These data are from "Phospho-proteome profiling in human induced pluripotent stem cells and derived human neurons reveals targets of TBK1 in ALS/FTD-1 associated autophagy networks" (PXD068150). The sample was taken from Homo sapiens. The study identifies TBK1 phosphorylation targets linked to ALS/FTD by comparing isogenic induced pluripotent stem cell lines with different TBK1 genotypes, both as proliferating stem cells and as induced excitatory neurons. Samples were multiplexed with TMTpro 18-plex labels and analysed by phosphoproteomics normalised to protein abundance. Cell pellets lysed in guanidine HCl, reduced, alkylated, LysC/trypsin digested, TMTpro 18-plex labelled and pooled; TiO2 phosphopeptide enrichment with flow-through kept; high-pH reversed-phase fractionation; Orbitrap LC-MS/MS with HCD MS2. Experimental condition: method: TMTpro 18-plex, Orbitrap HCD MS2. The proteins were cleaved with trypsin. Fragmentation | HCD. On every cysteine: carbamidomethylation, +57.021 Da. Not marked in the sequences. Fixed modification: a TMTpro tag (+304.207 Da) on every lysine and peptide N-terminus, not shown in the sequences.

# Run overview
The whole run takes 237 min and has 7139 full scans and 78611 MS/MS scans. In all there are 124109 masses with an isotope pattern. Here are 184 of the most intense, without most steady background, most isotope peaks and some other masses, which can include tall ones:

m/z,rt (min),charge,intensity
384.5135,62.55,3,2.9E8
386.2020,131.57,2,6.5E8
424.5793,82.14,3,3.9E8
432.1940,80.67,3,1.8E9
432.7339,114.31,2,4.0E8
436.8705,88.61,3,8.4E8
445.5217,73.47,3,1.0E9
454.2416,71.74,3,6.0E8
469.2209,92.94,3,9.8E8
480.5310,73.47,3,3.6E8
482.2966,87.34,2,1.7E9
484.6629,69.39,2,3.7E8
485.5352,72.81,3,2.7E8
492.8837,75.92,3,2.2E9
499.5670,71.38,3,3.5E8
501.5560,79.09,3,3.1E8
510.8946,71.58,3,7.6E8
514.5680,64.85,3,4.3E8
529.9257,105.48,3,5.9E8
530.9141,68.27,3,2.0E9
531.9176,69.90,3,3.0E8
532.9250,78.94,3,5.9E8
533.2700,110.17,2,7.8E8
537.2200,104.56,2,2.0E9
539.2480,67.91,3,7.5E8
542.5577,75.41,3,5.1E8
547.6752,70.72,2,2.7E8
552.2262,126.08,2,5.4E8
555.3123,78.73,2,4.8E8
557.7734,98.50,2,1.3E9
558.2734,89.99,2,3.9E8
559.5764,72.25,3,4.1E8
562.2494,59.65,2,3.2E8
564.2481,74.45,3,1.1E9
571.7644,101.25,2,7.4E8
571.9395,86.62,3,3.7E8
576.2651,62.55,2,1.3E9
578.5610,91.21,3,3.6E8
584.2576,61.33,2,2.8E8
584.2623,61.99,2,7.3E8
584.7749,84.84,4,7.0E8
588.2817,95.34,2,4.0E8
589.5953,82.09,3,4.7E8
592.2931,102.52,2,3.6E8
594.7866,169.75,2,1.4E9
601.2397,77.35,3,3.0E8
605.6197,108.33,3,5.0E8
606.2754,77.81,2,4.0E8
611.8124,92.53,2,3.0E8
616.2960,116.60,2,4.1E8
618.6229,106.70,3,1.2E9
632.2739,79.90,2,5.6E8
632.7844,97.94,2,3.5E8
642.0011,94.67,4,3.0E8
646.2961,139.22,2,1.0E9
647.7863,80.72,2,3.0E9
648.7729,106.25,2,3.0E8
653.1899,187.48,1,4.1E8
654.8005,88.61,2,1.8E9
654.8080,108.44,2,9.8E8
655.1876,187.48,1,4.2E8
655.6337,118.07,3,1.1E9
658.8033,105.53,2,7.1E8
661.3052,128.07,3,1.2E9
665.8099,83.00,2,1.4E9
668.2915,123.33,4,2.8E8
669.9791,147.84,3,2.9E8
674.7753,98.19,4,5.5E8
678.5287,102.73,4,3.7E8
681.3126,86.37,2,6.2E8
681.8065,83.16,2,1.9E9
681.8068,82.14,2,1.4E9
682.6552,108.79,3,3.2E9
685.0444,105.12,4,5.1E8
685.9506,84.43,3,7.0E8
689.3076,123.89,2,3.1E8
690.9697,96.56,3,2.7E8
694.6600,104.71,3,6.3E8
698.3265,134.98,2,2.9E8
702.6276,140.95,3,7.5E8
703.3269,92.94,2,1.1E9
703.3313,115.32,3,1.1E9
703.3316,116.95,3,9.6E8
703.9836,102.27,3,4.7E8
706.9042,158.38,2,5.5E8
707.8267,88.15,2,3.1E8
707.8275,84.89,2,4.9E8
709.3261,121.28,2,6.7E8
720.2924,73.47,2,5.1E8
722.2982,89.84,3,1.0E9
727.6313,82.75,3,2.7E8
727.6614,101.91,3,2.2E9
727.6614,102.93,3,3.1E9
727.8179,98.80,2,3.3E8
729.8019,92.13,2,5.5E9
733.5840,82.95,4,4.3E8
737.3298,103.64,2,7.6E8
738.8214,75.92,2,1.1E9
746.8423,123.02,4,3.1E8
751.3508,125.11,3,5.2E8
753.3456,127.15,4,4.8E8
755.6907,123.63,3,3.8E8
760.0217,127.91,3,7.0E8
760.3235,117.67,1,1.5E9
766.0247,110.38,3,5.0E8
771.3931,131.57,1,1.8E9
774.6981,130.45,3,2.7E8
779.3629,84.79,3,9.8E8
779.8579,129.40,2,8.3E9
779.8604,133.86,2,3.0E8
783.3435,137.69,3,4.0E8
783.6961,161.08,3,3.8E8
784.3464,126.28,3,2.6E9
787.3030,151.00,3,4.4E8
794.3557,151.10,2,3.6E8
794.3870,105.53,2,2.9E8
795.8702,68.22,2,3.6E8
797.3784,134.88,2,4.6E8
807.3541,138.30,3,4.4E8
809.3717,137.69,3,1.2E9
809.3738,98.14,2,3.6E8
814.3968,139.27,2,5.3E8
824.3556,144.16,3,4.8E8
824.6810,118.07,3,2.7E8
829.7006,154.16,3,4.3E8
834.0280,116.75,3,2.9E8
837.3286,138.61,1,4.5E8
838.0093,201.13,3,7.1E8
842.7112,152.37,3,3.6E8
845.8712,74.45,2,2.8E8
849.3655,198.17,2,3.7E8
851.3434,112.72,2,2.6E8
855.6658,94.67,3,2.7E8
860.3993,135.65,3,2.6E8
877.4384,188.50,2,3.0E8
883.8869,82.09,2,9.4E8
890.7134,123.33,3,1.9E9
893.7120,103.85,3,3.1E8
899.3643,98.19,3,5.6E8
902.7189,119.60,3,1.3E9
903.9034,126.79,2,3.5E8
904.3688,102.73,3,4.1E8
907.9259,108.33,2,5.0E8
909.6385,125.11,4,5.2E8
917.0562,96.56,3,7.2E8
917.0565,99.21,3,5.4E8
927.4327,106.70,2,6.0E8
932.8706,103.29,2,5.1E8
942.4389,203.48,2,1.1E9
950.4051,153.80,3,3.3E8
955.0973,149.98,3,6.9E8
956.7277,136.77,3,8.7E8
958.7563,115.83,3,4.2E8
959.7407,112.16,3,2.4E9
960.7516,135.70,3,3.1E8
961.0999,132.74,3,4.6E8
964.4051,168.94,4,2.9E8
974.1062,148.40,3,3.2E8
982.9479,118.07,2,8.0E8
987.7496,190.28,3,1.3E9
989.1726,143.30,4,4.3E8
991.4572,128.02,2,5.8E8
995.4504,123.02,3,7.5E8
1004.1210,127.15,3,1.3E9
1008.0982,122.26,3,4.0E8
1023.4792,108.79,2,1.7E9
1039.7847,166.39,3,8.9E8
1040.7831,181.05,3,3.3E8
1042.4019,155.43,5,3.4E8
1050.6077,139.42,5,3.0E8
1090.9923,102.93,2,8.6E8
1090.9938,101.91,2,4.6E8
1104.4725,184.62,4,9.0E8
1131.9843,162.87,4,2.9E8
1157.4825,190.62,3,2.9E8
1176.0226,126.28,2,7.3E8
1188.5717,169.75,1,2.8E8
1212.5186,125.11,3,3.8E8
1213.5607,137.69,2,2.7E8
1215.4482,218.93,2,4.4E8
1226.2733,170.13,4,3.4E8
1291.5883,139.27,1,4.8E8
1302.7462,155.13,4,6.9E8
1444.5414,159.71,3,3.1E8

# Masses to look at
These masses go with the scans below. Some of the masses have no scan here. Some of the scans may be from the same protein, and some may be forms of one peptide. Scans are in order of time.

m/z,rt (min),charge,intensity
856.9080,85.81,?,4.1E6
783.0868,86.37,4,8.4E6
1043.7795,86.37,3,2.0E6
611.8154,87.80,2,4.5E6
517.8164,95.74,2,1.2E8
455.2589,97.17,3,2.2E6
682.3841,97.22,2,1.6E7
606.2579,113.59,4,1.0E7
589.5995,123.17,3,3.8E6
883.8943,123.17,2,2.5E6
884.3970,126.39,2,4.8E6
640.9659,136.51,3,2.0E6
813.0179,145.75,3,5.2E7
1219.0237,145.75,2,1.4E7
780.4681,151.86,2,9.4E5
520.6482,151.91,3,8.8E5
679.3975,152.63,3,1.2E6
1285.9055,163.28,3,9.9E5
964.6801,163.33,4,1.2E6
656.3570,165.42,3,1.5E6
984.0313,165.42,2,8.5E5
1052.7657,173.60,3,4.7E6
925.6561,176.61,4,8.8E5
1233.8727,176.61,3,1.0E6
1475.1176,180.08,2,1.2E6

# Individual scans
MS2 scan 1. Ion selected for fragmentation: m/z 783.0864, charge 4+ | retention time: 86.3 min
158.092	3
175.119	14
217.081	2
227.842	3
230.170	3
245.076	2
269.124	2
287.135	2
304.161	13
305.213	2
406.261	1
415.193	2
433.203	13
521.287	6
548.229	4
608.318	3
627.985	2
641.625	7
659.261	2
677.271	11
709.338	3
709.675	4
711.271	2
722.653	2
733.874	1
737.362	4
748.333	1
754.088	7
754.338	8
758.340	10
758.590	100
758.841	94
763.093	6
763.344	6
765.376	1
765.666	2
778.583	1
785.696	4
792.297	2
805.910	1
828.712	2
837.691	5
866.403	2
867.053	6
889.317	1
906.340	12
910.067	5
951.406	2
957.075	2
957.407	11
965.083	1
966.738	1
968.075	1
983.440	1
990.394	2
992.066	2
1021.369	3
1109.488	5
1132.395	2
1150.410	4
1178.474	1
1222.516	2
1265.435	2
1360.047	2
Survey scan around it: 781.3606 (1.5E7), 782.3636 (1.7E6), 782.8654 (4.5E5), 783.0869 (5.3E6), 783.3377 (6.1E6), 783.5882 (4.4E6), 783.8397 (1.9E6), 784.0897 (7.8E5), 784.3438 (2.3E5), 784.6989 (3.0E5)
Match: TDSEEQDKS(ph)RDEDNDEDEER
Confidence: 99%
Interpreted peaks: 158.092 y1-NH3, 175.119 y1, 217.081 internal SE, 245.076 internal DE, 287.135 y2-NH3, 304.161 y2, 305.213 tag ion, 406.261 b1, 415.193 y3-H2O, 433.203 y3, 521.287 b2, 548.229 y4, 608.318 b3, 659.261 y5-H2O, 677.271 y5, 711.271 y11 2+, 737.362 b4, 758.590 parent-H3PO4 4+, 758.841 parent-H3PO4 4+ 13C, 778.583 parent-H2O 4+, 792.297 y6, 805.910 b9-H3PO4 2+, 866.403 b5, 889.317 y7-NH3, 906.340 y7, 1021.369 y8, 1109.488 b7, 1132.395 y9-H2O, 1150.410 y9, 1265.435 y10

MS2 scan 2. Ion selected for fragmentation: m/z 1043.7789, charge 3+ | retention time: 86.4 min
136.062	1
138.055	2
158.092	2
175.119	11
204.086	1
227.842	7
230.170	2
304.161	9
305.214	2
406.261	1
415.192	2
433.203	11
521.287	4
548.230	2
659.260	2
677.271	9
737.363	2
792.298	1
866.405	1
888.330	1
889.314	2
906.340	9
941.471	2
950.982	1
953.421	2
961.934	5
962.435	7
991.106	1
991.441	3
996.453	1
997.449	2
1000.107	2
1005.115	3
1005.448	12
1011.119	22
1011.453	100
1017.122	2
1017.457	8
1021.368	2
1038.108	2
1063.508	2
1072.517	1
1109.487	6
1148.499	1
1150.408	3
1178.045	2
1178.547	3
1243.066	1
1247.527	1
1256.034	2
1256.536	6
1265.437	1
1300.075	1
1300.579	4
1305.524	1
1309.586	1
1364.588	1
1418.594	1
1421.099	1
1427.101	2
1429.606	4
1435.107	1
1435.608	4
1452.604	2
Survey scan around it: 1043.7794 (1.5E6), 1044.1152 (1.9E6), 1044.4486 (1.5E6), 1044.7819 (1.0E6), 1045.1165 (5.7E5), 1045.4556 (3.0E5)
The same neutral mass as scan 1, in a different charge state and at about the same time. Recurring here: that scan's y3, y4, y5, y6, y7, y8, y9 and y10.
Match: TDSEEQDKS(ph)RDEDNDEDEER
Confidence: 99%
Interpreted peaks: 158.092 y1-NH3, 175.119 y1, 304.161 y2, 305.214 tag ion, 406.261 b1, 415.192 y3-H2O, 433.203 y3, 521.287 b2, 548.230 y4, 659.260 y5-H2O, 677.271 y5, 737.363 b4, 792.298 y6, 866.405 b5, 888.330 y7-H2O, 889.314 y7-NH3, 906.340 y7, 941.471 b11-H3PO4 2+, 961.934 y13-H3PO4 2+, 962.435 y13-H3PO4 2+ 13C, 1011.119 parent-H3PO4 3+, 1021.368 y8, 1038.108 parent-NH3 3+, 1063.508 b13-H3PO4 2+, 1109.487 b7, 1150.408 y9, 1178.045 b15-H3PO4 2+, 1178.547 b15-H3PO4 2+ 13C, 1256.034 y18-H3PO4 2+, 1265.437 y10, 1300.075 b17-H3PO4 2+, 1300.579 b17-H3PO4 2+ 13C, 1364.588 b18-H3PO4 2+

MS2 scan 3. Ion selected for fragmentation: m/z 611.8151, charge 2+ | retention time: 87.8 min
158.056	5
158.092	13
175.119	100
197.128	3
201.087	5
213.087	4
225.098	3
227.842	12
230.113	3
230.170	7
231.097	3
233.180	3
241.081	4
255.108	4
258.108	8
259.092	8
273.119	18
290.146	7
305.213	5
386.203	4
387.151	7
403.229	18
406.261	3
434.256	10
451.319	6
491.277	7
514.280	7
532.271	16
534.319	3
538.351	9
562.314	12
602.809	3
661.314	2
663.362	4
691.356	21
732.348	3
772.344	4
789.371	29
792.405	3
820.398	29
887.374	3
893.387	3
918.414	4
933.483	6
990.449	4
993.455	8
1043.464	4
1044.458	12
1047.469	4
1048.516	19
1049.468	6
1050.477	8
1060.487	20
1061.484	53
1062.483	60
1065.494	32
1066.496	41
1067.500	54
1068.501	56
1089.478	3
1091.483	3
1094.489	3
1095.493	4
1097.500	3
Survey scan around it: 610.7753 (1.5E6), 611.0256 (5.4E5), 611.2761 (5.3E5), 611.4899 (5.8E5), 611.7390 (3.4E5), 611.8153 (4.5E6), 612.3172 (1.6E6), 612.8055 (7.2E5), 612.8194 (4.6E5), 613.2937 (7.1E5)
Match: EGAEEIDR
Confidence: 99%
Interpreted peaks: 158.092 y1-NH3, 175.119 y1, 258.108 internal GAE, 273.119 y2-NH3, 290.146 y2, 305.213 tag ion, 386.203 y3-NH3, 387.151 internal GAEE, 403.229 y3, 406.261 a1, 434.256 b1, 491.277 b2, 532.271 y4, 534.319 a3, 562.314 b3, 602.809 parent-H2O 2+, 661.314 y5, 663.362 a4, 691.356 b4, 732.348 y6, 772.344 y7-NH3, 789.371 y7, 792.405 a5, 820.398 b5, 933.483 b6, 1048.516 b7

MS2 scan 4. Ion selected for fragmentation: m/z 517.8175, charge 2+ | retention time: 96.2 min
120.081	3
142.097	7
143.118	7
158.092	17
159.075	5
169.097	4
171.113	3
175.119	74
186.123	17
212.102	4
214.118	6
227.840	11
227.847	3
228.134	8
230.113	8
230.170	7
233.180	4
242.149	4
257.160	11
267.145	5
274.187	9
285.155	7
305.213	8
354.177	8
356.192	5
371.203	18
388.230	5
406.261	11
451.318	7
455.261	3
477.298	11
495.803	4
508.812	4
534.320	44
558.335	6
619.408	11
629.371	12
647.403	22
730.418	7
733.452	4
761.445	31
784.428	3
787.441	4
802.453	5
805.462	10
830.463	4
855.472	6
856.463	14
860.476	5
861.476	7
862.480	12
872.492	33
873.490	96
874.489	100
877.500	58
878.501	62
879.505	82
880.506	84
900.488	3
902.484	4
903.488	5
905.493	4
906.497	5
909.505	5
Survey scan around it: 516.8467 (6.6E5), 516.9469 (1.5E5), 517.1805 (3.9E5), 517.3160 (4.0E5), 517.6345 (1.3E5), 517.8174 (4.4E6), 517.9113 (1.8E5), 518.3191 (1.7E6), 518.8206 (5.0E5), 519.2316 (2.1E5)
Match: TAGINVR
Confidence: 99%
Interpreted peaks: 158.092 y1-NH3, 175.119 y1, 242.149 internal AGI, 257.160 y2-NH3, 274.187 y2, 285.155 internal GIN, 305.213 tag ion, 356.192 internal AGIN, 371.203 y3-NH3, 388.230 y3, 406.261 b1, 477.298 b2, 508.812 parent-H2O 2+, 534.320 b3, 558.335 y5, 619.408 a4, 629.371 y6, 647.403 b4, 733.452 a5, 761.445 b5

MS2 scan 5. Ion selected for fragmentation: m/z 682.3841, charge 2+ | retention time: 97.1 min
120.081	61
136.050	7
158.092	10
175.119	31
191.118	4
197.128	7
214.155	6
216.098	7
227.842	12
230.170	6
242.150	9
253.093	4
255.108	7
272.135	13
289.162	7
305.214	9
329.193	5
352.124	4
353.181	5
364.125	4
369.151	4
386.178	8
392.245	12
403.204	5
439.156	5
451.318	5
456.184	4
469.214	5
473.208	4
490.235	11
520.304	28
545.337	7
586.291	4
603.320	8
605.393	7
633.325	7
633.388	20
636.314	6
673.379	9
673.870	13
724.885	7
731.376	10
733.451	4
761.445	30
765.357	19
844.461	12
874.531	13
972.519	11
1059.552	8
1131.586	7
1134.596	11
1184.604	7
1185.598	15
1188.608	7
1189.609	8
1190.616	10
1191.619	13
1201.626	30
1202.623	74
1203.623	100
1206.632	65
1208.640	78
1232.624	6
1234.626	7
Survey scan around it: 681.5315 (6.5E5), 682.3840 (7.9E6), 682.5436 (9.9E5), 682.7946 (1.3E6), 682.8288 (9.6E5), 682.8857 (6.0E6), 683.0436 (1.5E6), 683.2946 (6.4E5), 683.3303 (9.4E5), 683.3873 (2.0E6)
Match: SQLQISNNR
Confidence: 99%
Interpreted peaks: 158.092 y1-NH3, 175.119 y1, 272.135 y2-NH3, 289.162 y2, 305.214 tag ion, 386.178 y3-NH3, 392.245 b1, 403.204 y3, 473.208 y4-NH3, 490.235 y4, 520.304 b2, 586.291 y5-NH3, 603.320 y5, 605.393 a3, 633.388 b3, 673.379 parent-H2O 2+, 673.870 parent-NH3 2+, 731.376 y6, 733.451 a4, 761.445 b4, 844.461 y7, 874.531 b5, 972.519 y8

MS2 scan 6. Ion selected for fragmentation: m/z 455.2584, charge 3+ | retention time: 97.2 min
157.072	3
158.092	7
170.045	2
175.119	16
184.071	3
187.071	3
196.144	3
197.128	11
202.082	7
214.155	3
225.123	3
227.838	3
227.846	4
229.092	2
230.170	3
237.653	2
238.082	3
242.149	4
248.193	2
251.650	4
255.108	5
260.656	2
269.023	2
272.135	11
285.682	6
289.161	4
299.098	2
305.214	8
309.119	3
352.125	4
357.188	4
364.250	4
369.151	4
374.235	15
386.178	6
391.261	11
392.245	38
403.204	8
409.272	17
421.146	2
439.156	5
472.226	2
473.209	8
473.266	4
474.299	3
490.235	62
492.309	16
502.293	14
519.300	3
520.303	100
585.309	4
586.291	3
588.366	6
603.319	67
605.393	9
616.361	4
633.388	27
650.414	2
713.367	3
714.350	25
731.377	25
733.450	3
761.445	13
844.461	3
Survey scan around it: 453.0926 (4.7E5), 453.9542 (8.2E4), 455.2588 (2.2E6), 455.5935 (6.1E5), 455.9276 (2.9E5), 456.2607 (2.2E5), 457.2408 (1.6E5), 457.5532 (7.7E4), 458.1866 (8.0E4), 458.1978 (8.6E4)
Same neutral mass as scan 5, in a different charge state and at about the same time. Recurring here: that scan's b4, y1, y2, y3, y4, y5, y6 and y7.
Match: SQLQISNNR
Confidence: 99%
Interpreted peaks: 158.092 y1-NH3, 175.119 y1, 184.071 internal SN-H2O, 202.082 internal SN, 214.155 internal QL-CO, 229.092 internal NN, 242.149 internal QL, 272.135 y2-NH3, 289.161 y2, 305.214 tag ion, 357.188 y6-H2O 2+, 364.250 a1, 386.178 y3-NH3, 392.245 b1, 403.204 y3, 472.226 y4-H2O, 473.209 y4-NH3, 490.235 y4, 492.309 a2, 502.293 b2-H2O, 520.303 b2, 585.309 y5-H2O, 586.291 y5-NH3, 603.319 y5, 605.393 a3, 616.361 b3-NH3, 633.388 b3, 713.367 y6-H2O, 714.350 y6-NH3, 731.377 y6, 733.450 a4, 761.445 b4, 844.461 y7

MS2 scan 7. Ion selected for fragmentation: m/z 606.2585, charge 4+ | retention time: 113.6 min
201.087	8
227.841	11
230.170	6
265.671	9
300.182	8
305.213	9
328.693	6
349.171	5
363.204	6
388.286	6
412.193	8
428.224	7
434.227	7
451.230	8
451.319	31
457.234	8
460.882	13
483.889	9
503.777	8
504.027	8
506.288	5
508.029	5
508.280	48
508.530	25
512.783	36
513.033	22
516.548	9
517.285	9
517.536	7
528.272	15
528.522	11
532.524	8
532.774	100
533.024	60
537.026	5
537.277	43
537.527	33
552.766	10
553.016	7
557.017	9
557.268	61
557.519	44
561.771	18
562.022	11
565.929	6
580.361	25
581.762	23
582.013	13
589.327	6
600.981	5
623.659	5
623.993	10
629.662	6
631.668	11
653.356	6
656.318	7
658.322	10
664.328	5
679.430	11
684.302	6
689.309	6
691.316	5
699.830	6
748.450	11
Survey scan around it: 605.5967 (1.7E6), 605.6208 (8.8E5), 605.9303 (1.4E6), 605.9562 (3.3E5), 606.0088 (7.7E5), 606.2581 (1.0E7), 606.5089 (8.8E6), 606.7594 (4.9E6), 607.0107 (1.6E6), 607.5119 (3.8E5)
Match: S(ph)RS(ph)GS(ph)QGRTDS(ph)VEK
Confidence: 25%
Close rivals: S(ph)RS(ph)GS(ph)QGRT(ph)DSVEK [10%]; S(ph)RS(ph)GSQGRT(ph)DS(ph)VEK [5%]
Interpreted peaks, taking the likeliest candidate: 265.671 b2-H3PO4 2+, 305.213 tag ion, 349.171 b3-H3PO4 2+, 451.319 y1, 580.361 y2, 581.762 parent-H3PO4 4+, 582.013 parent-H3PO4 4+ 13C, 589.327 y8-H3PO4 2+, 653.356 y9-H3PO4 2+, 679.430 y3, 748.450 y4-H3PO4

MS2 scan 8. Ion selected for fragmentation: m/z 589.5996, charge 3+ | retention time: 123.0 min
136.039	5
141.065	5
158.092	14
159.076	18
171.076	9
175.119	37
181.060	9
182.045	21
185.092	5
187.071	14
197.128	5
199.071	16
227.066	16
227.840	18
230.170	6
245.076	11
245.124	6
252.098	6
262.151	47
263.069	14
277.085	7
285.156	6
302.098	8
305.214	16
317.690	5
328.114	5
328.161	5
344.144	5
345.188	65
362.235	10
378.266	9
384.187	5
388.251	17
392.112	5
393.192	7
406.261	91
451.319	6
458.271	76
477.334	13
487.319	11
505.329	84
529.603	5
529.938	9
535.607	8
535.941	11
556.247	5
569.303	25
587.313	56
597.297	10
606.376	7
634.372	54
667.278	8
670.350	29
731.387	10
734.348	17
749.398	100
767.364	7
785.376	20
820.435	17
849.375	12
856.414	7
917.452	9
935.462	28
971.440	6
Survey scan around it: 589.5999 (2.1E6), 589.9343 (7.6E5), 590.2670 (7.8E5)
Match: TVEDADM(ox)ELT(ph)SR
Confidence: 95%
Interpreted peaks: 158.092 y1-NH3, 159.076 internal DA-CO, 175.119 y1, 187.071 internal DA, 227.066 internal ED-H2O, 245.076 internal ED, 245.124 y2-NH3, 262.151 y2, 263.069 internal DM(ox), 277.085 internal M(ox)E, 302.098 internal DAD, 305.214 tag ion, 344.144 internal VED, 345.188 y3-H3PO4, 378.266 a1, 392.112 internal DM(ox)E, 406.261 b1, 458.271 y4-H3PO4, 477.334 a2, 487.319 b2-H2O, 505.329 b2, 556.247 y4, 587.313 y5-H3PO4, 606.376 a3, 634.372 b3, 667.278 y5-H2O, 731.387 b4-H2O, 734.348 y6-H3PO4, 749.398 b4, 820.435 b5, 849.375 y7-H3PO4, 917.452 b6-H2O, 935.462 b6

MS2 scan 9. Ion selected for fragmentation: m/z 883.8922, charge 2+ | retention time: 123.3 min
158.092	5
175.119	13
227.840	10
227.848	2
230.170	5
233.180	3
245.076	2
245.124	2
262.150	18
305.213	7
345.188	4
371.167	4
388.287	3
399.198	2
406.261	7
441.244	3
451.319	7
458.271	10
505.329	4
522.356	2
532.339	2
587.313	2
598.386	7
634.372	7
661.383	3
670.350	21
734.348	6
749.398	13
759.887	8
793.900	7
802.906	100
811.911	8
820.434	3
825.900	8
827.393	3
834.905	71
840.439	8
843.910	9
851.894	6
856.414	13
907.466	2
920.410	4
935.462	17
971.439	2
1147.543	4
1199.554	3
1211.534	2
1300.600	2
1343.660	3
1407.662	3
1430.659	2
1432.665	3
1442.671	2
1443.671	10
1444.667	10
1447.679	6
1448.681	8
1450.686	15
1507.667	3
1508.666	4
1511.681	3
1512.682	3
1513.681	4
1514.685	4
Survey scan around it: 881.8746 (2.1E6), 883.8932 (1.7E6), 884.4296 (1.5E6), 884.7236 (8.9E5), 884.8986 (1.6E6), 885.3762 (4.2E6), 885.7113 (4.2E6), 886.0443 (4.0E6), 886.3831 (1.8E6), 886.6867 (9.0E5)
The same neutral mass as scan 8, at another charge and at about the same time. Shared peaks include scan 8's b1, b2, b3, b4, b5, b6, y1 and y2.
Match: TVEDADM(ox)ELT(ph)SR
Confidence: 98%
Interpreted peaks: 158.092 y1-NH3, 175.119 y1, 245.124 y2-NH3, 262.150 y2, 305.213 tag ion, 345.188 y3-H3PO4, 406.261 b1, 458.271 y4-H3PO4, 505.329 b2, 587.313 y5-H3PO4, 634.372 b3, 734.348 y6-H3PO4, 749.398 b4, 820.434 b5, 834.905 parent-H3PO4 2+, 851.894 parent-CH4SO 2+, 907.466 a6, 920.410 y8-H3PO4, 935.462 b6, 1147.543 b8-CH4SO, 1211.534 b8, 1407.662 b10-H3PO4

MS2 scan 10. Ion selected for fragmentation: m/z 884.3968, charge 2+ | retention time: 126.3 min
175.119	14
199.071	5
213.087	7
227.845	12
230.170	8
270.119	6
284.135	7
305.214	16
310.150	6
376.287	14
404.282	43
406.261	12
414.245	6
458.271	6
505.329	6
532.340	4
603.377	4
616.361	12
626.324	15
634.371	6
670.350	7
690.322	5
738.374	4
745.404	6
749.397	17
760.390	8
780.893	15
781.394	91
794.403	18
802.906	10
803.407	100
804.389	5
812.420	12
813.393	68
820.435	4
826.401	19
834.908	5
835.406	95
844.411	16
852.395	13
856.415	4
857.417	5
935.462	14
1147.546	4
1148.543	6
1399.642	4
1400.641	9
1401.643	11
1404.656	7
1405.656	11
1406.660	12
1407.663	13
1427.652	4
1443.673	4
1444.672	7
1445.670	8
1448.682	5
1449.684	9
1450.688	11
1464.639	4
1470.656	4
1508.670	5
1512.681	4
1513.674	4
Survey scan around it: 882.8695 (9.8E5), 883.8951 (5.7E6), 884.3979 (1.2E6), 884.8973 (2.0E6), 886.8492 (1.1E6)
Match: TVEDADM(ox)ELTS(ph)R at M+1
Confidence: 45%
Close rivals: TVEDADM(ox)ELT(ph)SR at M+1 [45%]
Interpreted peaks, taking the likeliest candidate: 175.119 y1, 305.214 tag ion, 406.261 b1, 458.271 y4-H3PO4, 505.329 b2, 616.361 b3-H2O, 634.371 b3, 749.397 b4, 820.435 b5, 834.908 parent-H3PO4 2+, 835.406 parent-H3PO4 2+ 13C, 935.462 b6, 1147.546 b8-CH4SO, 1148.543 b8-CH4SO 13C, 1407.663 b10-H2O

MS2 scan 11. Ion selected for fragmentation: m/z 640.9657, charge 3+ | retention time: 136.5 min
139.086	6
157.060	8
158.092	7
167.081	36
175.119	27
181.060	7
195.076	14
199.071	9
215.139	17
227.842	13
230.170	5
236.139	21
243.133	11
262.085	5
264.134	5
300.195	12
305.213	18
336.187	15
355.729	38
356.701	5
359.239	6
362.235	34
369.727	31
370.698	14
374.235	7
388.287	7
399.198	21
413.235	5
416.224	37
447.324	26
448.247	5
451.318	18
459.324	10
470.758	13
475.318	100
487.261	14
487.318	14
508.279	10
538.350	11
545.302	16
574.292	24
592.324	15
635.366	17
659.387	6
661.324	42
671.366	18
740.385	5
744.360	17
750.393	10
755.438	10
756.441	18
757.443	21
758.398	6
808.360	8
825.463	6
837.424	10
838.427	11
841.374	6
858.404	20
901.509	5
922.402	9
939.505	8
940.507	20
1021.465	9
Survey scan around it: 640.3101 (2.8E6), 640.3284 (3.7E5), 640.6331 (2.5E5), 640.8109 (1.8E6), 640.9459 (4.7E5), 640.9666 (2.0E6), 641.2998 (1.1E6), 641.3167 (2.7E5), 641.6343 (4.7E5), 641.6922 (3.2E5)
Match: GLPS(ph)PYNM(ox)SSAPGSR
Confidence: 99%
Interpreted peaks: 158.092 y1-NH3, 175.119 y1, 305.213 tag ion, 362.235 b1, 399.198 y4-NH3, 416.224 y4, 447.324 a2, 475.318 b2, 487.261 y5, 574.292 y6, 661.324 y7, 744.360 y8-CH4SO, 808.360 y8, 858.404 y9-CH4SO, 901.509 b6-H3PO4, 922.402 y9, 1021.465 y10-CH4SO

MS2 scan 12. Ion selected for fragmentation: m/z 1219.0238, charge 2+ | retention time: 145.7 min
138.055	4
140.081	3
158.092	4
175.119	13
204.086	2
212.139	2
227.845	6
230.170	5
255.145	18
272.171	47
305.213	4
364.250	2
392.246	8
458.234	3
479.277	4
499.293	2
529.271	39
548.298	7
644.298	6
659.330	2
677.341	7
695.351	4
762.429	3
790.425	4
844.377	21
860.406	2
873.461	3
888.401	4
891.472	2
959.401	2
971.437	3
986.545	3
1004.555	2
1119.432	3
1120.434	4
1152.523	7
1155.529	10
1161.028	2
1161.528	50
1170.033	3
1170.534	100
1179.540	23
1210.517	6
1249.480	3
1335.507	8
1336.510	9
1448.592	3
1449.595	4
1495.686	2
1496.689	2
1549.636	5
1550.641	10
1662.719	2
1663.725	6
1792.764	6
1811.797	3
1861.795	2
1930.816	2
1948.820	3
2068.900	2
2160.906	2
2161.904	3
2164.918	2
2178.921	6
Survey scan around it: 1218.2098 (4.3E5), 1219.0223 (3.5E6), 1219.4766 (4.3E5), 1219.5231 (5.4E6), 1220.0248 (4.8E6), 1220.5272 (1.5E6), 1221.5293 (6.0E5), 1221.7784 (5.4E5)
Match: SSS(ph)EITLSECDAEDAGEPR
Confidence: 98%
Interpreted peaks: 158.092 y1-NH3, 175.119 y1, 255.145 y2-NH3, 272.171 y2, 305.213 tag ion, 364.250 a1, 392.246 b1, 458.234 y4, 479.277 b2, 529.271 y5, 548.298 b3-H3PO4, 644.298 y6, 677.341 b4-H3PO4, 790.425 b5-H3PO4, 844.377 y8, 860.406 a5, 888.401 b5, 891.472 b6-H3PO4, 959.401 y9, 971.437 b6-H2O, 1004.555 b7-H3PO4, 1119.432 y10, 1120.434 y10 13C, 1170.033 parent-H3PO4 2+, 1335.507 y12, 1336.510 y12 13C, 1448.592 y13, 1449.595 y13 13C, 1495.686 b11-H3PO4, 1496.689 b11-H3PO4 13C, 1549.636 y14, 1662.719 y15

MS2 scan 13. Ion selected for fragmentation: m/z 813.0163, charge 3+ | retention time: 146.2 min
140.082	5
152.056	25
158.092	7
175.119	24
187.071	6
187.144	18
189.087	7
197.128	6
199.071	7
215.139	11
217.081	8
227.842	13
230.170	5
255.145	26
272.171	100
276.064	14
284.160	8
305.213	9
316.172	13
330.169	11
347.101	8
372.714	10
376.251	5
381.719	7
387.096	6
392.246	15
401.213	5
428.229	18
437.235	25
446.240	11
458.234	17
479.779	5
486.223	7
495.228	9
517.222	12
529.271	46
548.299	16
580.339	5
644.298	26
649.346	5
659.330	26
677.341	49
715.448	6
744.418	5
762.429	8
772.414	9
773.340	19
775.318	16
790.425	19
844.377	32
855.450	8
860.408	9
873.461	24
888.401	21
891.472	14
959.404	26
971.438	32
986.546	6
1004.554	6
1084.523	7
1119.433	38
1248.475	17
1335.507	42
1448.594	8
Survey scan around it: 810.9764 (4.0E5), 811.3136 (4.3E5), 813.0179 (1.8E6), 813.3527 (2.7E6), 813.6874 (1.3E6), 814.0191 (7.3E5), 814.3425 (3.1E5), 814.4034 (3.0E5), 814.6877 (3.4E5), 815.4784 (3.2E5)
The same neutral mass as scan 12, at another charge. Recurring here: that scan's y4, y5, y6, y8, y9, y10, y12 and y13.
Match: SSS(ph)EITLSECDAEDAGEPR
Confidence: 50%
Close rivals: SS(ph)SEITLSECDAEDAGEPR [45%]
Interpreted peaks, taking the likeliest candidate: 158.092 y1-NH3, 175.119 y1, 187.071 internal DA, 187.144 internal IT-CO, 189.087 internal SE-CO, 197.128 internal IT-H2O, 199.071 internal SE-H2O, 215.139 internal IT, 217.081 internal SE, 255.145 y2-NH3, 272.171 y2, 276.064 internal CD, 305.213 tag ion, 347.101 internal CDA, 392.246 b1, 401.213 y3, 458.234 y4, 529.271 y5, 548.299 b3-H3PO4, 644.298 y6, 677.341 b4-H3PO4, 773.340 y7, 775.318 b4, 790.425 b5-H3PO4, 844.377 y8, 860.408 a5, 888.401 b5, 891.472 b6-H3PO4, 959.404 y9, 971.438 b6-H2O, 1004.554 b7-H3PO4, 1084.523 b7-H2O, 1119.433 y10, 1248.475 y11, 1335.507 y12, 1448.594 y13

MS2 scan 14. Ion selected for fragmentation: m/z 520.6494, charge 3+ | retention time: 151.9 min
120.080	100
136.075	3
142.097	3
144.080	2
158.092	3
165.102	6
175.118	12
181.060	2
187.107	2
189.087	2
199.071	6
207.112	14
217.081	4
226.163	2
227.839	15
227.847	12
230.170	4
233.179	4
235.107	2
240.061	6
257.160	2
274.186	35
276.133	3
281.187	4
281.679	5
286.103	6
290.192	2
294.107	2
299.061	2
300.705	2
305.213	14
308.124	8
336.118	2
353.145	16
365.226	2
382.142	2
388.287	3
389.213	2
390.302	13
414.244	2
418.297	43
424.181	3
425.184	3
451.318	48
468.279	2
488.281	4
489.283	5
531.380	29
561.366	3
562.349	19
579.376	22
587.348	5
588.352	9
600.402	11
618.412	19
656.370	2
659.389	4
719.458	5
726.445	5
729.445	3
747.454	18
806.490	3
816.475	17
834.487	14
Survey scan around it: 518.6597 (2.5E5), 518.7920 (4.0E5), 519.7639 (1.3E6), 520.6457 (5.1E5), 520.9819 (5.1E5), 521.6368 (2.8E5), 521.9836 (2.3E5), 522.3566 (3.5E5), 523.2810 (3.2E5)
Match: IISESFQK
Confidence: 99%
Interpreted peaks: 120.080 immonium F, 189.087 internal SE-CO, 199.071 internal SE-H2O, 207.112 internal SF-CO, 217.081 internal SE, 226.163 y1 2+, 235.107 internal SF, 276.133 internal FQ, 281.679 y2-NH3 2+, 290.192 y2 2+, 305.213 tag ion, 390.302 a1, 418.297 b1, 451.318 y1, 531.380 b2, 561.366 y2-H2O, 562.349 y2-NH3, 579.376 y2, 600.402 b3-H2O, 618.412 b3, 719.458 a4, 726.445 y3, 729.445 b4-H2O, 747.454 b4, 806.490 a5, 816.475 b5-H2O, 834.487 b5

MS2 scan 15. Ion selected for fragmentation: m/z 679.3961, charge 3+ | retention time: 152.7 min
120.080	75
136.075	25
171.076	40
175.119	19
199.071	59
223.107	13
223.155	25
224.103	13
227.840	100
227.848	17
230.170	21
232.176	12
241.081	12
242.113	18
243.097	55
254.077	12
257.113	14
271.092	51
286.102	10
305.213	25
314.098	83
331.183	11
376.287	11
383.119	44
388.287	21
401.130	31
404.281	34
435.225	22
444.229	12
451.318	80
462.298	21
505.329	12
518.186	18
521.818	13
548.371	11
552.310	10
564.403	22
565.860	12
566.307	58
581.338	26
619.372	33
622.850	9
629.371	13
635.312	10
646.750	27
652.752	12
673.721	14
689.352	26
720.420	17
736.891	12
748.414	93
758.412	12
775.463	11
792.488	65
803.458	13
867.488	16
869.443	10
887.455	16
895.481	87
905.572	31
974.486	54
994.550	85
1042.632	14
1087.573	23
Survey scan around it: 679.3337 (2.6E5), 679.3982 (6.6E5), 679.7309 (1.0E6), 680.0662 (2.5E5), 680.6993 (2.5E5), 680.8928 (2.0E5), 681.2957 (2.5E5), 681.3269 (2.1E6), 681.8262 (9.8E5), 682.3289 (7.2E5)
Match: VTNEFVHINNLK
Confidence: 99%
Interpreted peaks: 120.080 immonium F, 305.213 tag ion, 376.287 a1, 404.281 b1, 451.318 y1, 505.329 b2, 521.818 y6 2+, 564.403 y2, 566.307 b7 2+, 619.372 b3, 622.850 b8 2+, 673.721 parent-NH3 3+, 720.420 a4, 736.891 b10 2+, 748.414 b4, 775.463 y4-NH3, 792.488 y4, 867.488 a5, 895.481 b5, 905.572 y5, 994.550 b6, 1042.632 y6

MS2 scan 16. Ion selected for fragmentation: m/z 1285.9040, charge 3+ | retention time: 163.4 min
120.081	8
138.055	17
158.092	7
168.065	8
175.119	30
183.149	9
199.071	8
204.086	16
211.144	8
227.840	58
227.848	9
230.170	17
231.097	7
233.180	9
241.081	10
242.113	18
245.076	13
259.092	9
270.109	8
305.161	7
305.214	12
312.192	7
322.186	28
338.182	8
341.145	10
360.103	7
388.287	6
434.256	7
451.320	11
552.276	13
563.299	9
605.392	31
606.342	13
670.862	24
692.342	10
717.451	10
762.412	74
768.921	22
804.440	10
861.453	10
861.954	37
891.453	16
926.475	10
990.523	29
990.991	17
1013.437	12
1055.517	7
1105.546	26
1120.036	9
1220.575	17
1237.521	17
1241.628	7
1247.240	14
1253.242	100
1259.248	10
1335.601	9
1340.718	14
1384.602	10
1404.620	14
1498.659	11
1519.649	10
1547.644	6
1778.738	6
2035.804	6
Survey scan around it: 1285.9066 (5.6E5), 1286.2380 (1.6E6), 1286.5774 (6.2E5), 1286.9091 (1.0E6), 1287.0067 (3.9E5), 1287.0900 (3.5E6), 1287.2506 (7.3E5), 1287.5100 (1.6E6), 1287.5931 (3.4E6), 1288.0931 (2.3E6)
Match: EEESKEPVADEEEEDS(ph)DDDVEPITEFR
Confidence: 99%
Interpreted peaks: 120.081 immonium F, 158.092 y1-NH3, 175.119 y1, 183.149 internal PI-CO, 211.144 internal PI, 231.097 internal TE, 241.081 internal EE-H2O, 245.076 internal DE, 259.092 internal EE, 305.161 y2-NH3, 305.214 tag ion, 312.192 internal PIT, 322.186 y2, 434.256 b1, 552.276 y4, 563.299 b2, 606.342 b5 2+, 670.862 b6 2+, 692.342 b3, 762.412 y6, 768.921 b8 2+, 804.440 b9 2+, 861.954 b10 2+, 891.453 y7, 926.475 b11 2+, 990.523 y8, 990.991 b12 2+, 1055.517 b13 2+, 1105.546 y9, 1120.036 b14 2+, 1220.575 y10, 1253.242 parent-H3PO4 3+, 1335.601 y11, 1340.718 b6, 1384.602 b19-H3PO4 2+, 1404.620 y12-H3PO4, 1498.659 b21-H3PO4 2+, 1519.649 y13-H3PO4, 1547.644 b21 2+, 2035.804 y17-H3PO4

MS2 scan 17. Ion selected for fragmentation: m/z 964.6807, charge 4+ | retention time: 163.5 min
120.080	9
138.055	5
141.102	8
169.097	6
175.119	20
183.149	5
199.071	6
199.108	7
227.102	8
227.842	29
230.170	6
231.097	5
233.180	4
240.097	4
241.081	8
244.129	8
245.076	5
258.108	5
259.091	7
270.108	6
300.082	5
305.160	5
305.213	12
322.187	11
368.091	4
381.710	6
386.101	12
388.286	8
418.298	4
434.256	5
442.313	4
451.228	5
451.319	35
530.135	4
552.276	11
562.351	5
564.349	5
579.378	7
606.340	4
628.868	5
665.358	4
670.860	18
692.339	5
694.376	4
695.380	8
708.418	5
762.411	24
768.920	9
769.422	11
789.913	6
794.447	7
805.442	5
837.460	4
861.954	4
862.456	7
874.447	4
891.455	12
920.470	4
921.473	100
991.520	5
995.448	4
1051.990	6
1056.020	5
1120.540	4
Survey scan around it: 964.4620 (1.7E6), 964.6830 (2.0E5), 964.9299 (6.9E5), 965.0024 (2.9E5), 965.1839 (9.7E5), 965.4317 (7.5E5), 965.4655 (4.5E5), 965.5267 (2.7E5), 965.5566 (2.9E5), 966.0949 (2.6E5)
The same neutral mass as scan 16, at another charge and at about the same time. Shared peaks include that scan's b6 2+, b8 2+, b10 2+, y1, y2, y4, y6 and y7.
Match: EEESKEPVADEEEEDS(ph)DDDVEPITEFR
Confidence: 99%
Interpreted peaks: 120.080 immonium F, 175.119 y1, 305.160 y2-NH3, 305.213 tag ion, 322.187 y2, 381.710 y6 2+, 434.256 b1, 451.228 y3, 552.276 y4, 606.340 b5 2+, 665.358 y5, 670.860 b6 2+, 692.339 b3, 762.411 y6, 768.920 b8 2+, 769.422 b8 2+ 13C, 861.954 b10 2+, 862.456 b10 2+ 13C, 891.455 y7

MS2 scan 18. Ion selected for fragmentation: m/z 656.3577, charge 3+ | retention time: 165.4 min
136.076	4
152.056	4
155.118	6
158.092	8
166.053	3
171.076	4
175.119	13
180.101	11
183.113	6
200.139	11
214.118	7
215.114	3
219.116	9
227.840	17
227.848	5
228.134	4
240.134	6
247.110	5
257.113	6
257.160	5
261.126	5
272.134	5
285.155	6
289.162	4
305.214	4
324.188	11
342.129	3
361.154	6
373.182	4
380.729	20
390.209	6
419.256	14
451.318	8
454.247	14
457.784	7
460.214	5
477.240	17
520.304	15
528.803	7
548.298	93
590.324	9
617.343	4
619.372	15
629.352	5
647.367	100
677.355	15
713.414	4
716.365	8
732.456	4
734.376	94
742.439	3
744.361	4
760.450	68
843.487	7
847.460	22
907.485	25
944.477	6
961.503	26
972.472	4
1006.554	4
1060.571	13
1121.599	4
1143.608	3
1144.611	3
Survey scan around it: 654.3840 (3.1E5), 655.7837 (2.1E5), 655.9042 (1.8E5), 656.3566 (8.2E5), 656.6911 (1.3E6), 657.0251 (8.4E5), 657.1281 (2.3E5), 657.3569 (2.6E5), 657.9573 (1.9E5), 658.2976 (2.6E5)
Match: NEVLM(ox)VNIGSLSTGGR
Confidence: 99%
Interpreted peaks: 158.092 y1-NH3, 175.119 y1, 200.139 internal NI-CO, 214.118 internal VN, 215.114 y2-NH3, 219.116 internal M(ox)V-CO, 228.134 internal NI, 247.110 internal M(ox)V, 261.126 internal LM(ox), 272.134 y3-NH3, 285.155 internal NIG, 289.162 y3, 305.214 tag ion, 361.154 internal M(ox)VN, 373.182 y4-NH3, 390.209 y4, 419.256 b1, 460.214 y5-NH3, 477.240 y5, 520.304 a2, 548.298 b2, 590.324 y6, 619.372 a3, 629.352 b3-H2O, 647.367 b3, 677.355 y7, 716.365 y8-H2O, 732.456 a4, 734.376 y8, 742.439 b4-H2O, 760.450 b4, 843.487 b5-CH4SO, 847.460 y9, 907.485 b5, 944.477 y10-NH3, 961.503 y10, 1006.554 b6, 1060.571 y11, 1143.608 y12-CH4SO, 1144.611 y12-CH4SO 13C

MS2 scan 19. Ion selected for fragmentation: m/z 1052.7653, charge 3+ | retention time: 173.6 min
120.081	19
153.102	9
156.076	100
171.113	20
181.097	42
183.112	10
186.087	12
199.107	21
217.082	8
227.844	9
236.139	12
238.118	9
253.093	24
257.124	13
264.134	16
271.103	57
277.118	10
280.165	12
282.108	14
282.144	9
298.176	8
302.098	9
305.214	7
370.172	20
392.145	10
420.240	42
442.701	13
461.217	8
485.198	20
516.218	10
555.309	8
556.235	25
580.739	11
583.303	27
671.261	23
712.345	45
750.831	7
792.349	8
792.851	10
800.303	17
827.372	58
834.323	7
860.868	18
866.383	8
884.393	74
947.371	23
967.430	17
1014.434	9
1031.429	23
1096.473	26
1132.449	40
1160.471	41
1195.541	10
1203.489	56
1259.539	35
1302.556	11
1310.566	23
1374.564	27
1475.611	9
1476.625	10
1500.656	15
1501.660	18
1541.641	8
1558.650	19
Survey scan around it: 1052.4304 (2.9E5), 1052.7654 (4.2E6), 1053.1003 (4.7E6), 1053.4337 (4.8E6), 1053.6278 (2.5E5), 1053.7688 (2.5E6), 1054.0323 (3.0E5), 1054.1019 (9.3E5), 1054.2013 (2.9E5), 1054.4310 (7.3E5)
Match: DYEDGM(ox)EVDTT(ph)PTVAGQFEDADVDH
Confidence: 98%
Interpreted peaks: 120.081 immonium F, 156.076 y1, 171.113 internal VA, 181.097 internal PT-H2O, 186.087 internal GQ, 199.107 internal PT, 217.082 internal DT, 253.093 y2-H2O, 257.124 internal AGQ, 271.103 y2, 277.118 internal FE, 280.165 internal PTV-H2O, 298.176 internal PTV, 302.098 internal EDG, 305.214 tag ion, 370.172 y3, 392.145 internal FED, 420.240 b1, 485.198 y4, 555.309 a2, 556.235 y5, 583.303 b2, 671.261 y6, 712.345 b3, 750.831 y14 2+, 792.349 y15-H3PO4 2+, 792.851 y15-H3PO4 2+ 13C, 800.303 y7, 827.372 b4, 866.383 b5-H2O, 884.393 b5, 947.371 y8, 967.430 b6-CH4SO, 1014.434 y19-H3PO4 2+, 1031.429 b6, 1096.473 b7-CH4SO, 1132.449 y10, 1160.471 b7, 1195.541 b8-CH4SO, 1203.489 y11, 1259.539 b8, 1302.556 y12, 1310.566 b9-CH4SO, 1374.564 b9, 1475.611 b10, 1476.625 b10 13C, 1500.656 y14, 1501.660 y14 13C, 1558.650 b11-H3PO4

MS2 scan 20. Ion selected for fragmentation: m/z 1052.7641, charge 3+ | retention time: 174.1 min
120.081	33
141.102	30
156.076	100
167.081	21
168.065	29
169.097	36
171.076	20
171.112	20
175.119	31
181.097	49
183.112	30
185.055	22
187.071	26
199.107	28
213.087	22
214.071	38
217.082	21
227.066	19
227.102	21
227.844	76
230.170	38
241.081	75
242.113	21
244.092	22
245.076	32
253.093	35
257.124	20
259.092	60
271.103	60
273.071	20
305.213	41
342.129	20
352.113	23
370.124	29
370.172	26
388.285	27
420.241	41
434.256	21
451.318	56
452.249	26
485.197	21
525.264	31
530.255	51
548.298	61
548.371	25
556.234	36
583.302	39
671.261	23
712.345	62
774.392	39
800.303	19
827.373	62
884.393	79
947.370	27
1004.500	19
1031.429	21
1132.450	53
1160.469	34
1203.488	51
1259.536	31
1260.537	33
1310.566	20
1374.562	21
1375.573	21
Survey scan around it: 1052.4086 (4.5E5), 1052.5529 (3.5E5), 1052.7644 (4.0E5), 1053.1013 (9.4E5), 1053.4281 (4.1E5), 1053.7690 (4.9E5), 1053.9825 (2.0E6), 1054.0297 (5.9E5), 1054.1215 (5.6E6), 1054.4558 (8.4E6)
The same precursor as scan 19. Shared peaks include that scan's y3, y4, y5, y6, y7, y8, y10 and y11.
Match: DYEDGM(ox)EVDTT(ph)PTVAGQFEDADVDH
Confidence: 70%
Close rivals: DYEDGM(ox)EVDT(ph)TPTVAGQFEDADVDH [15%]; DYEDGM(ox)EVDTTPT(ph)VAGQFEDADVDH [15%]
Interpreted peaks, taking the likeliest candidate: 120.081 immonium F, 156.076 y1, 253.093 y2-H2O, 257.124 internal AGQ, 271.103 y2, 305.213 tag ion, 370.172 y3, 420.241 b1, 485.197 y4, 556.234 y5, 583.302 b2, 671.261 y6, 712.345 b3, 800.303 y7, 827.373 b4, 884.393 b5, 947.370 y8, 1031.429 b6, 1132.450 y10, 1160.469 b7, 1203.488 y11, 1259.536 b8, 1260.537 b8 13C, 1310.566 b9-CH4SO, 1374.562 b9, 1375.573 b9 13C

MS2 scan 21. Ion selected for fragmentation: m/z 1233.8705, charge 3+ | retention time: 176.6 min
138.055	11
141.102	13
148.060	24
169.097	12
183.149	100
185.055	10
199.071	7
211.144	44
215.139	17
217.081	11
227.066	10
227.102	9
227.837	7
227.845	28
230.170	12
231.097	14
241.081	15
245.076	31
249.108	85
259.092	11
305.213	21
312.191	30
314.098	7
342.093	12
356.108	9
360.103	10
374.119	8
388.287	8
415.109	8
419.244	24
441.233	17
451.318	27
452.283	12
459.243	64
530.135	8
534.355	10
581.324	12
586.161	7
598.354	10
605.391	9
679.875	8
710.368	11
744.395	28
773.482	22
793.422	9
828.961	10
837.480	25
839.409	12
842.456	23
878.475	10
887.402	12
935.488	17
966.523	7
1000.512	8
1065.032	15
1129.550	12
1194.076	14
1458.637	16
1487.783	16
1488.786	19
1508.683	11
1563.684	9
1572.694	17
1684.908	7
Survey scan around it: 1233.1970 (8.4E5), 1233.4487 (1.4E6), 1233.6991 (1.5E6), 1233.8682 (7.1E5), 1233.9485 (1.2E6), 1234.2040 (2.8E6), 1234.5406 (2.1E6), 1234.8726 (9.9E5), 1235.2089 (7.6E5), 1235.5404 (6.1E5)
Match: FEEESKEPVADEEEEDS(ph)DDDVEPITE
Confidence: 90%
Interpreted peaks: 148.060 y1, 231.097 y2-H2O, 249.108 y2, 305.213 tag ion, 312.191 internal PIT, 356.108 internal DEE-H2O, 374.119 internal DEE, 441.233 y4-H2O, 452.283 b1, 459.243 y4, 581.324 b2, 679.875 b6 2+, 710.368 b3, 744.395 b7 2+, 839.409 b4, 842.456 b9 2+, 935.488 b11 2+, 1487.783 b7, 1488.786 b7 13C

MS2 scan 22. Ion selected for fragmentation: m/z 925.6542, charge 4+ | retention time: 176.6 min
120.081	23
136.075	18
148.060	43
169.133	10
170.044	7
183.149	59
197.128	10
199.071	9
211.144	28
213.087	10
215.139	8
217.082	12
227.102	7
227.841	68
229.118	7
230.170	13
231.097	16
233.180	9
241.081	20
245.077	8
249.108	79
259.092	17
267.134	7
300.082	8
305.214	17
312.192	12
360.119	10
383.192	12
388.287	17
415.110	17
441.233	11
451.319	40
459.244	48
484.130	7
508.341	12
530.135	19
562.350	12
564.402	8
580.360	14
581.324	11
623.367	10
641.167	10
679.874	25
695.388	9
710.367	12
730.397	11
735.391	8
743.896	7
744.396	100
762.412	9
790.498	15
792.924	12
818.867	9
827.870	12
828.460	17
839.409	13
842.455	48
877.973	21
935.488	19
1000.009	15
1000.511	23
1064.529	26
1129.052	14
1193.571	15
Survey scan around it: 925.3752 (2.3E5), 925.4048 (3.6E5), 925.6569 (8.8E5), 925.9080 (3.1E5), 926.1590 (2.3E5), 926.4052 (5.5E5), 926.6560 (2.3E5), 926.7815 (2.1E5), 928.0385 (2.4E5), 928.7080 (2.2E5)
Same neutral mass as scan 21, at another charge and at about the same time. The peaks in common include scan 21's b4, b6 2+, b7 2+, b9 2+, b11 2+, y1, y2 and y4.
Match: FEEESKEPVADEEEEDS(ph)DDDVEPITE
Confidence: 99%
Interpreted peaks: 120.081 immonium F, 148.060 y1, 169.133 internal PV-CO, 183.149 internal PI-CO, 197.128 internal PV, 199.071 internal ES-H2O, 211.144 internal PI, 215.139 internal IT, 217.082 internal ES, 227.102 internal EP, 229.118 internal VE, 231.097 y2-H2O, 241.081 internal EE-H2O, 245.077 internal DE, 249.108 y2, 259.092 internal EE, 305.214 tag ion, 312.192 internal PIT, 383.192 internal PVAD, 441.233 y4-H2O, 459.244 y4, 562.350 internal KE, 581.324 b2, 679.874 b6 2+, 710.367 b3, 735.391 b7-H2O 2+, 744.396 b7 2+, 792.924 b8 2+, 839.409 b4, 842.455 b9 2+, 877.973 b10 2+, 935.488 b11 2+, 1000.009 b12 2+, 1000.511 b12 2+ 13C, 1064.529 b13 2+, 1129.052 b14 2+, 1193.571 b15 2+

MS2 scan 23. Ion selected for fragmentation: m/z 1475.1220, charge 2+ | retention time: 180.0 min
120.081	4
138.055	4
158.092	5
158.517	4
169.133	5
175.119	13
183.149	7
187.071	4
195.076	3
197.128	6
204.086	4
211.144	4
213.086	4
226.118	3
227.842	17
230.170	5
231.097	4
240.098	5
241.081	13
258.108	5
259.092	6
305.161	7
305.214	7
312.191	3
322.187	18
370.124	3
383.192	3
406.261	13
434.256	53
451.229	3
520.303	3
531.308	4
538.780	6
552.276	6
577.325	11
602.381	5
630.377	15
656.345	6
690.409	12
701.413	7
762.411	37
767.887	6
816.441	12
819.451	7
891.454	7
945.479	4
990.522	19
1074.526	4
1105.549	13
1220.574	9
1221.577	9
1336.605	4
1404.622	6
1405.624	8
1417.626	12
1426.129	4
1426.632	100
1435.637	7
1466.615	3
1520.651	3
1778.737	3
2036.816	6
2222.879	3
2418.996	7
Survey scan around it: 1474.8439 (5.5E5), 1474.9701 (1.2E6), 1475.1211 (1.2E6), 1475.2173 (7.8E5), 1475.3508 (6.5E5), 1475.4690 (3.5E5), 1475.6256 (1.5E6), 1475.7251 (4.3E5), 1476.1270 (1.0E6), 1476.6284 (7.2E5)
Against scan 16, this peptide measures about 906.46 Da lighter. The peaks in common include scan 16's y1, y2, y4, y6, y7, y8, y9 and y10.
Match: EPVADEEEEDS(ph)DDDVEPITEFR
Confidence: 99%
Interpreted peaks: 120.081 immonium F, 158.092 y1-NH3, 169.133 internal PV-CO, 175.119 y1, 183.149 internal PI-CO, 187.071 internal AD, 197.128 internal PV, 211.144 internal PI, 213.086 internal TE-H2O, 231.097 internal TE, 241.081 internal EE-H2O, 259.092 internal EE, 305.161 y2-NH3, 305.214 tag ion, 312.191 internal PIT, 322.187 y2, 383.192 internal PVAD, 406.261 a1, 434.256 b1, 451.229 y3, 531.308 b2, 552.276 y4, 602.381 a3, 630.377 b3, 701.413 b4, 762.411 y6, 816.441 b5, 891.454 y7, 945.479 b6, 990.522 y8, 1074.526 b7, 1105.549 y9, 1220.574 y10, 1221.577 y10 13C, 1404.622 y12-H3PO4, 1405.624 y12-H3PO4 13C, 1426.129 parent-H3PO4 2+, 1466.615 parent-NH3 2+

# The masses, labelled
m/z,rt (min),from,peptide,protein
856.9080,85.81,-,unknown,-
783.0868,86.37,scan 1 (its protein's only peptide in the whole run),TDSEEQDKS(ph)RDEDNDEDEER,POLE3 (rests on one peptide)
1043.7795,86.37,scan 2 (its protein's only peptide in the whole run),TDSEEQDKS(ph)RDEDNDEDEER,POLE3 (rests on one peptide)
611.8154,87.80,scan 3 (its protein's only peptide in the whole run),EGAEEIDR,PRPF38B (rests on one peptide)
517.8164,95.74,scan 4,TAGINVR,CCT4
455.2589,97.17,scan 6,SQLQISNNR,DSP
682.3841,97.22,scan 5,SQLQISNNR,DSP
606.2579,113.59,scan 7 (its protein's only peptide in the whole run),S(ph)RS(ph)GS(ph)QGRTDS(ph)VEK (only a guess),"PRPF38B, if the peptide is right (rests on one peptide)"
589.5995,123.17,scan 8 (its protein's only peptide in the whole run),TVEDADM(ox)ELT(ph)SR,ANAPC5 (rests on one peptide)
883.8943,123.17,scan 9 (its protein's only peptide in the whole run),TVEDADM(ox)ELT(ph)SR,ANAPC5 (rests on one peptide)
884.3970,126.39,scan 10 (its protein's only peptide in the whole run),TVEDADM(ox)ELTS(ph)R at M+1 (site uncertain),ANAPC5 (rests on one peptide)
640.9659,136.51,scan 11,GLPS(ph)PYNM(ox)SSAPGSR,DSP
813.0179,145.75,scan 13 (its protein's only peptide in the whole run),SSS(ph)EITLSECDAEDAGEPR (site uncertain),SIPA1L3 (rests on one peptide)
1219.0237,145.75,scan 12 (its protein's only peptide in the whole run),SSS(ph)EITLSECDAEDAGEPR,SIPA1L3 (rests on one peptide)
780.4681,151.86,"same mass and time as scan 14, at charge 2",IISESFQK,CCT4
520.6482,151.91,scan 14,IISESFQK,CCT4
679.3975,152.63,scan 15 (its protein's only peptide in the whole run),VTNEFVHINNLK,PPP6C (rests on one peptide)
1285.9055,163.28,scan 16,EEESKEPVADEEEEDS(ph)DDDVEPITEFR,CLNS1A
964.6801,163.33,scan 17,EEESKEPVADEEEEDS(ph)DDDVEPITEFR,CLNS1A
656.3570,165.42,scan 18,NEVLM(ox)VNIGSLSTGGR,EIF2S3B (or a close relative)
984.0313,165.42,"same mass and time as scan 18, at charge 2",NEVLM(ox)VNIGSLSTGGR,EIF2S3B (or a close relative)
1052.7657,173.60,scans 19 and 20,DYEDGM(ox)EVDTT(ph)PTVAGQFEDADVDH,CLNS1A
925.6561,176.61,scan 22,FEEESKEPVADEEEEDS(ph)DDDVEPITE,CLNS1A
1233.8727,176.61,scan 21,FEEESKEPVADEEEEDS(ph)DDDVEPITE,CLNS1A
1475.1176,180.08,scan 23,EPVADEEEEDS(ph)DDDVEPITEFR,CLNS1A

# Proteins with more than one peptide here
- Scans 4 and 14: 2 peptides of T-complex protein 1 subunit delta (CCT4, P50991). These scans cover residues 132-139 and 490-496 of its 539 residues.
- Scans 5, 6 and 11: 2 peptides of Desmoplakin (DSP, P15924). These scans cover residues 1754-1762 and 2812-2826 of its 2871 residues.
- Scans 16, 17, 19, 20, 21, 22 and 23: 4 peptides of Methylosome subunit pICln (CLNS1A, P54105). These scans cover residues 86-113 and 213-237 of its 237 residues.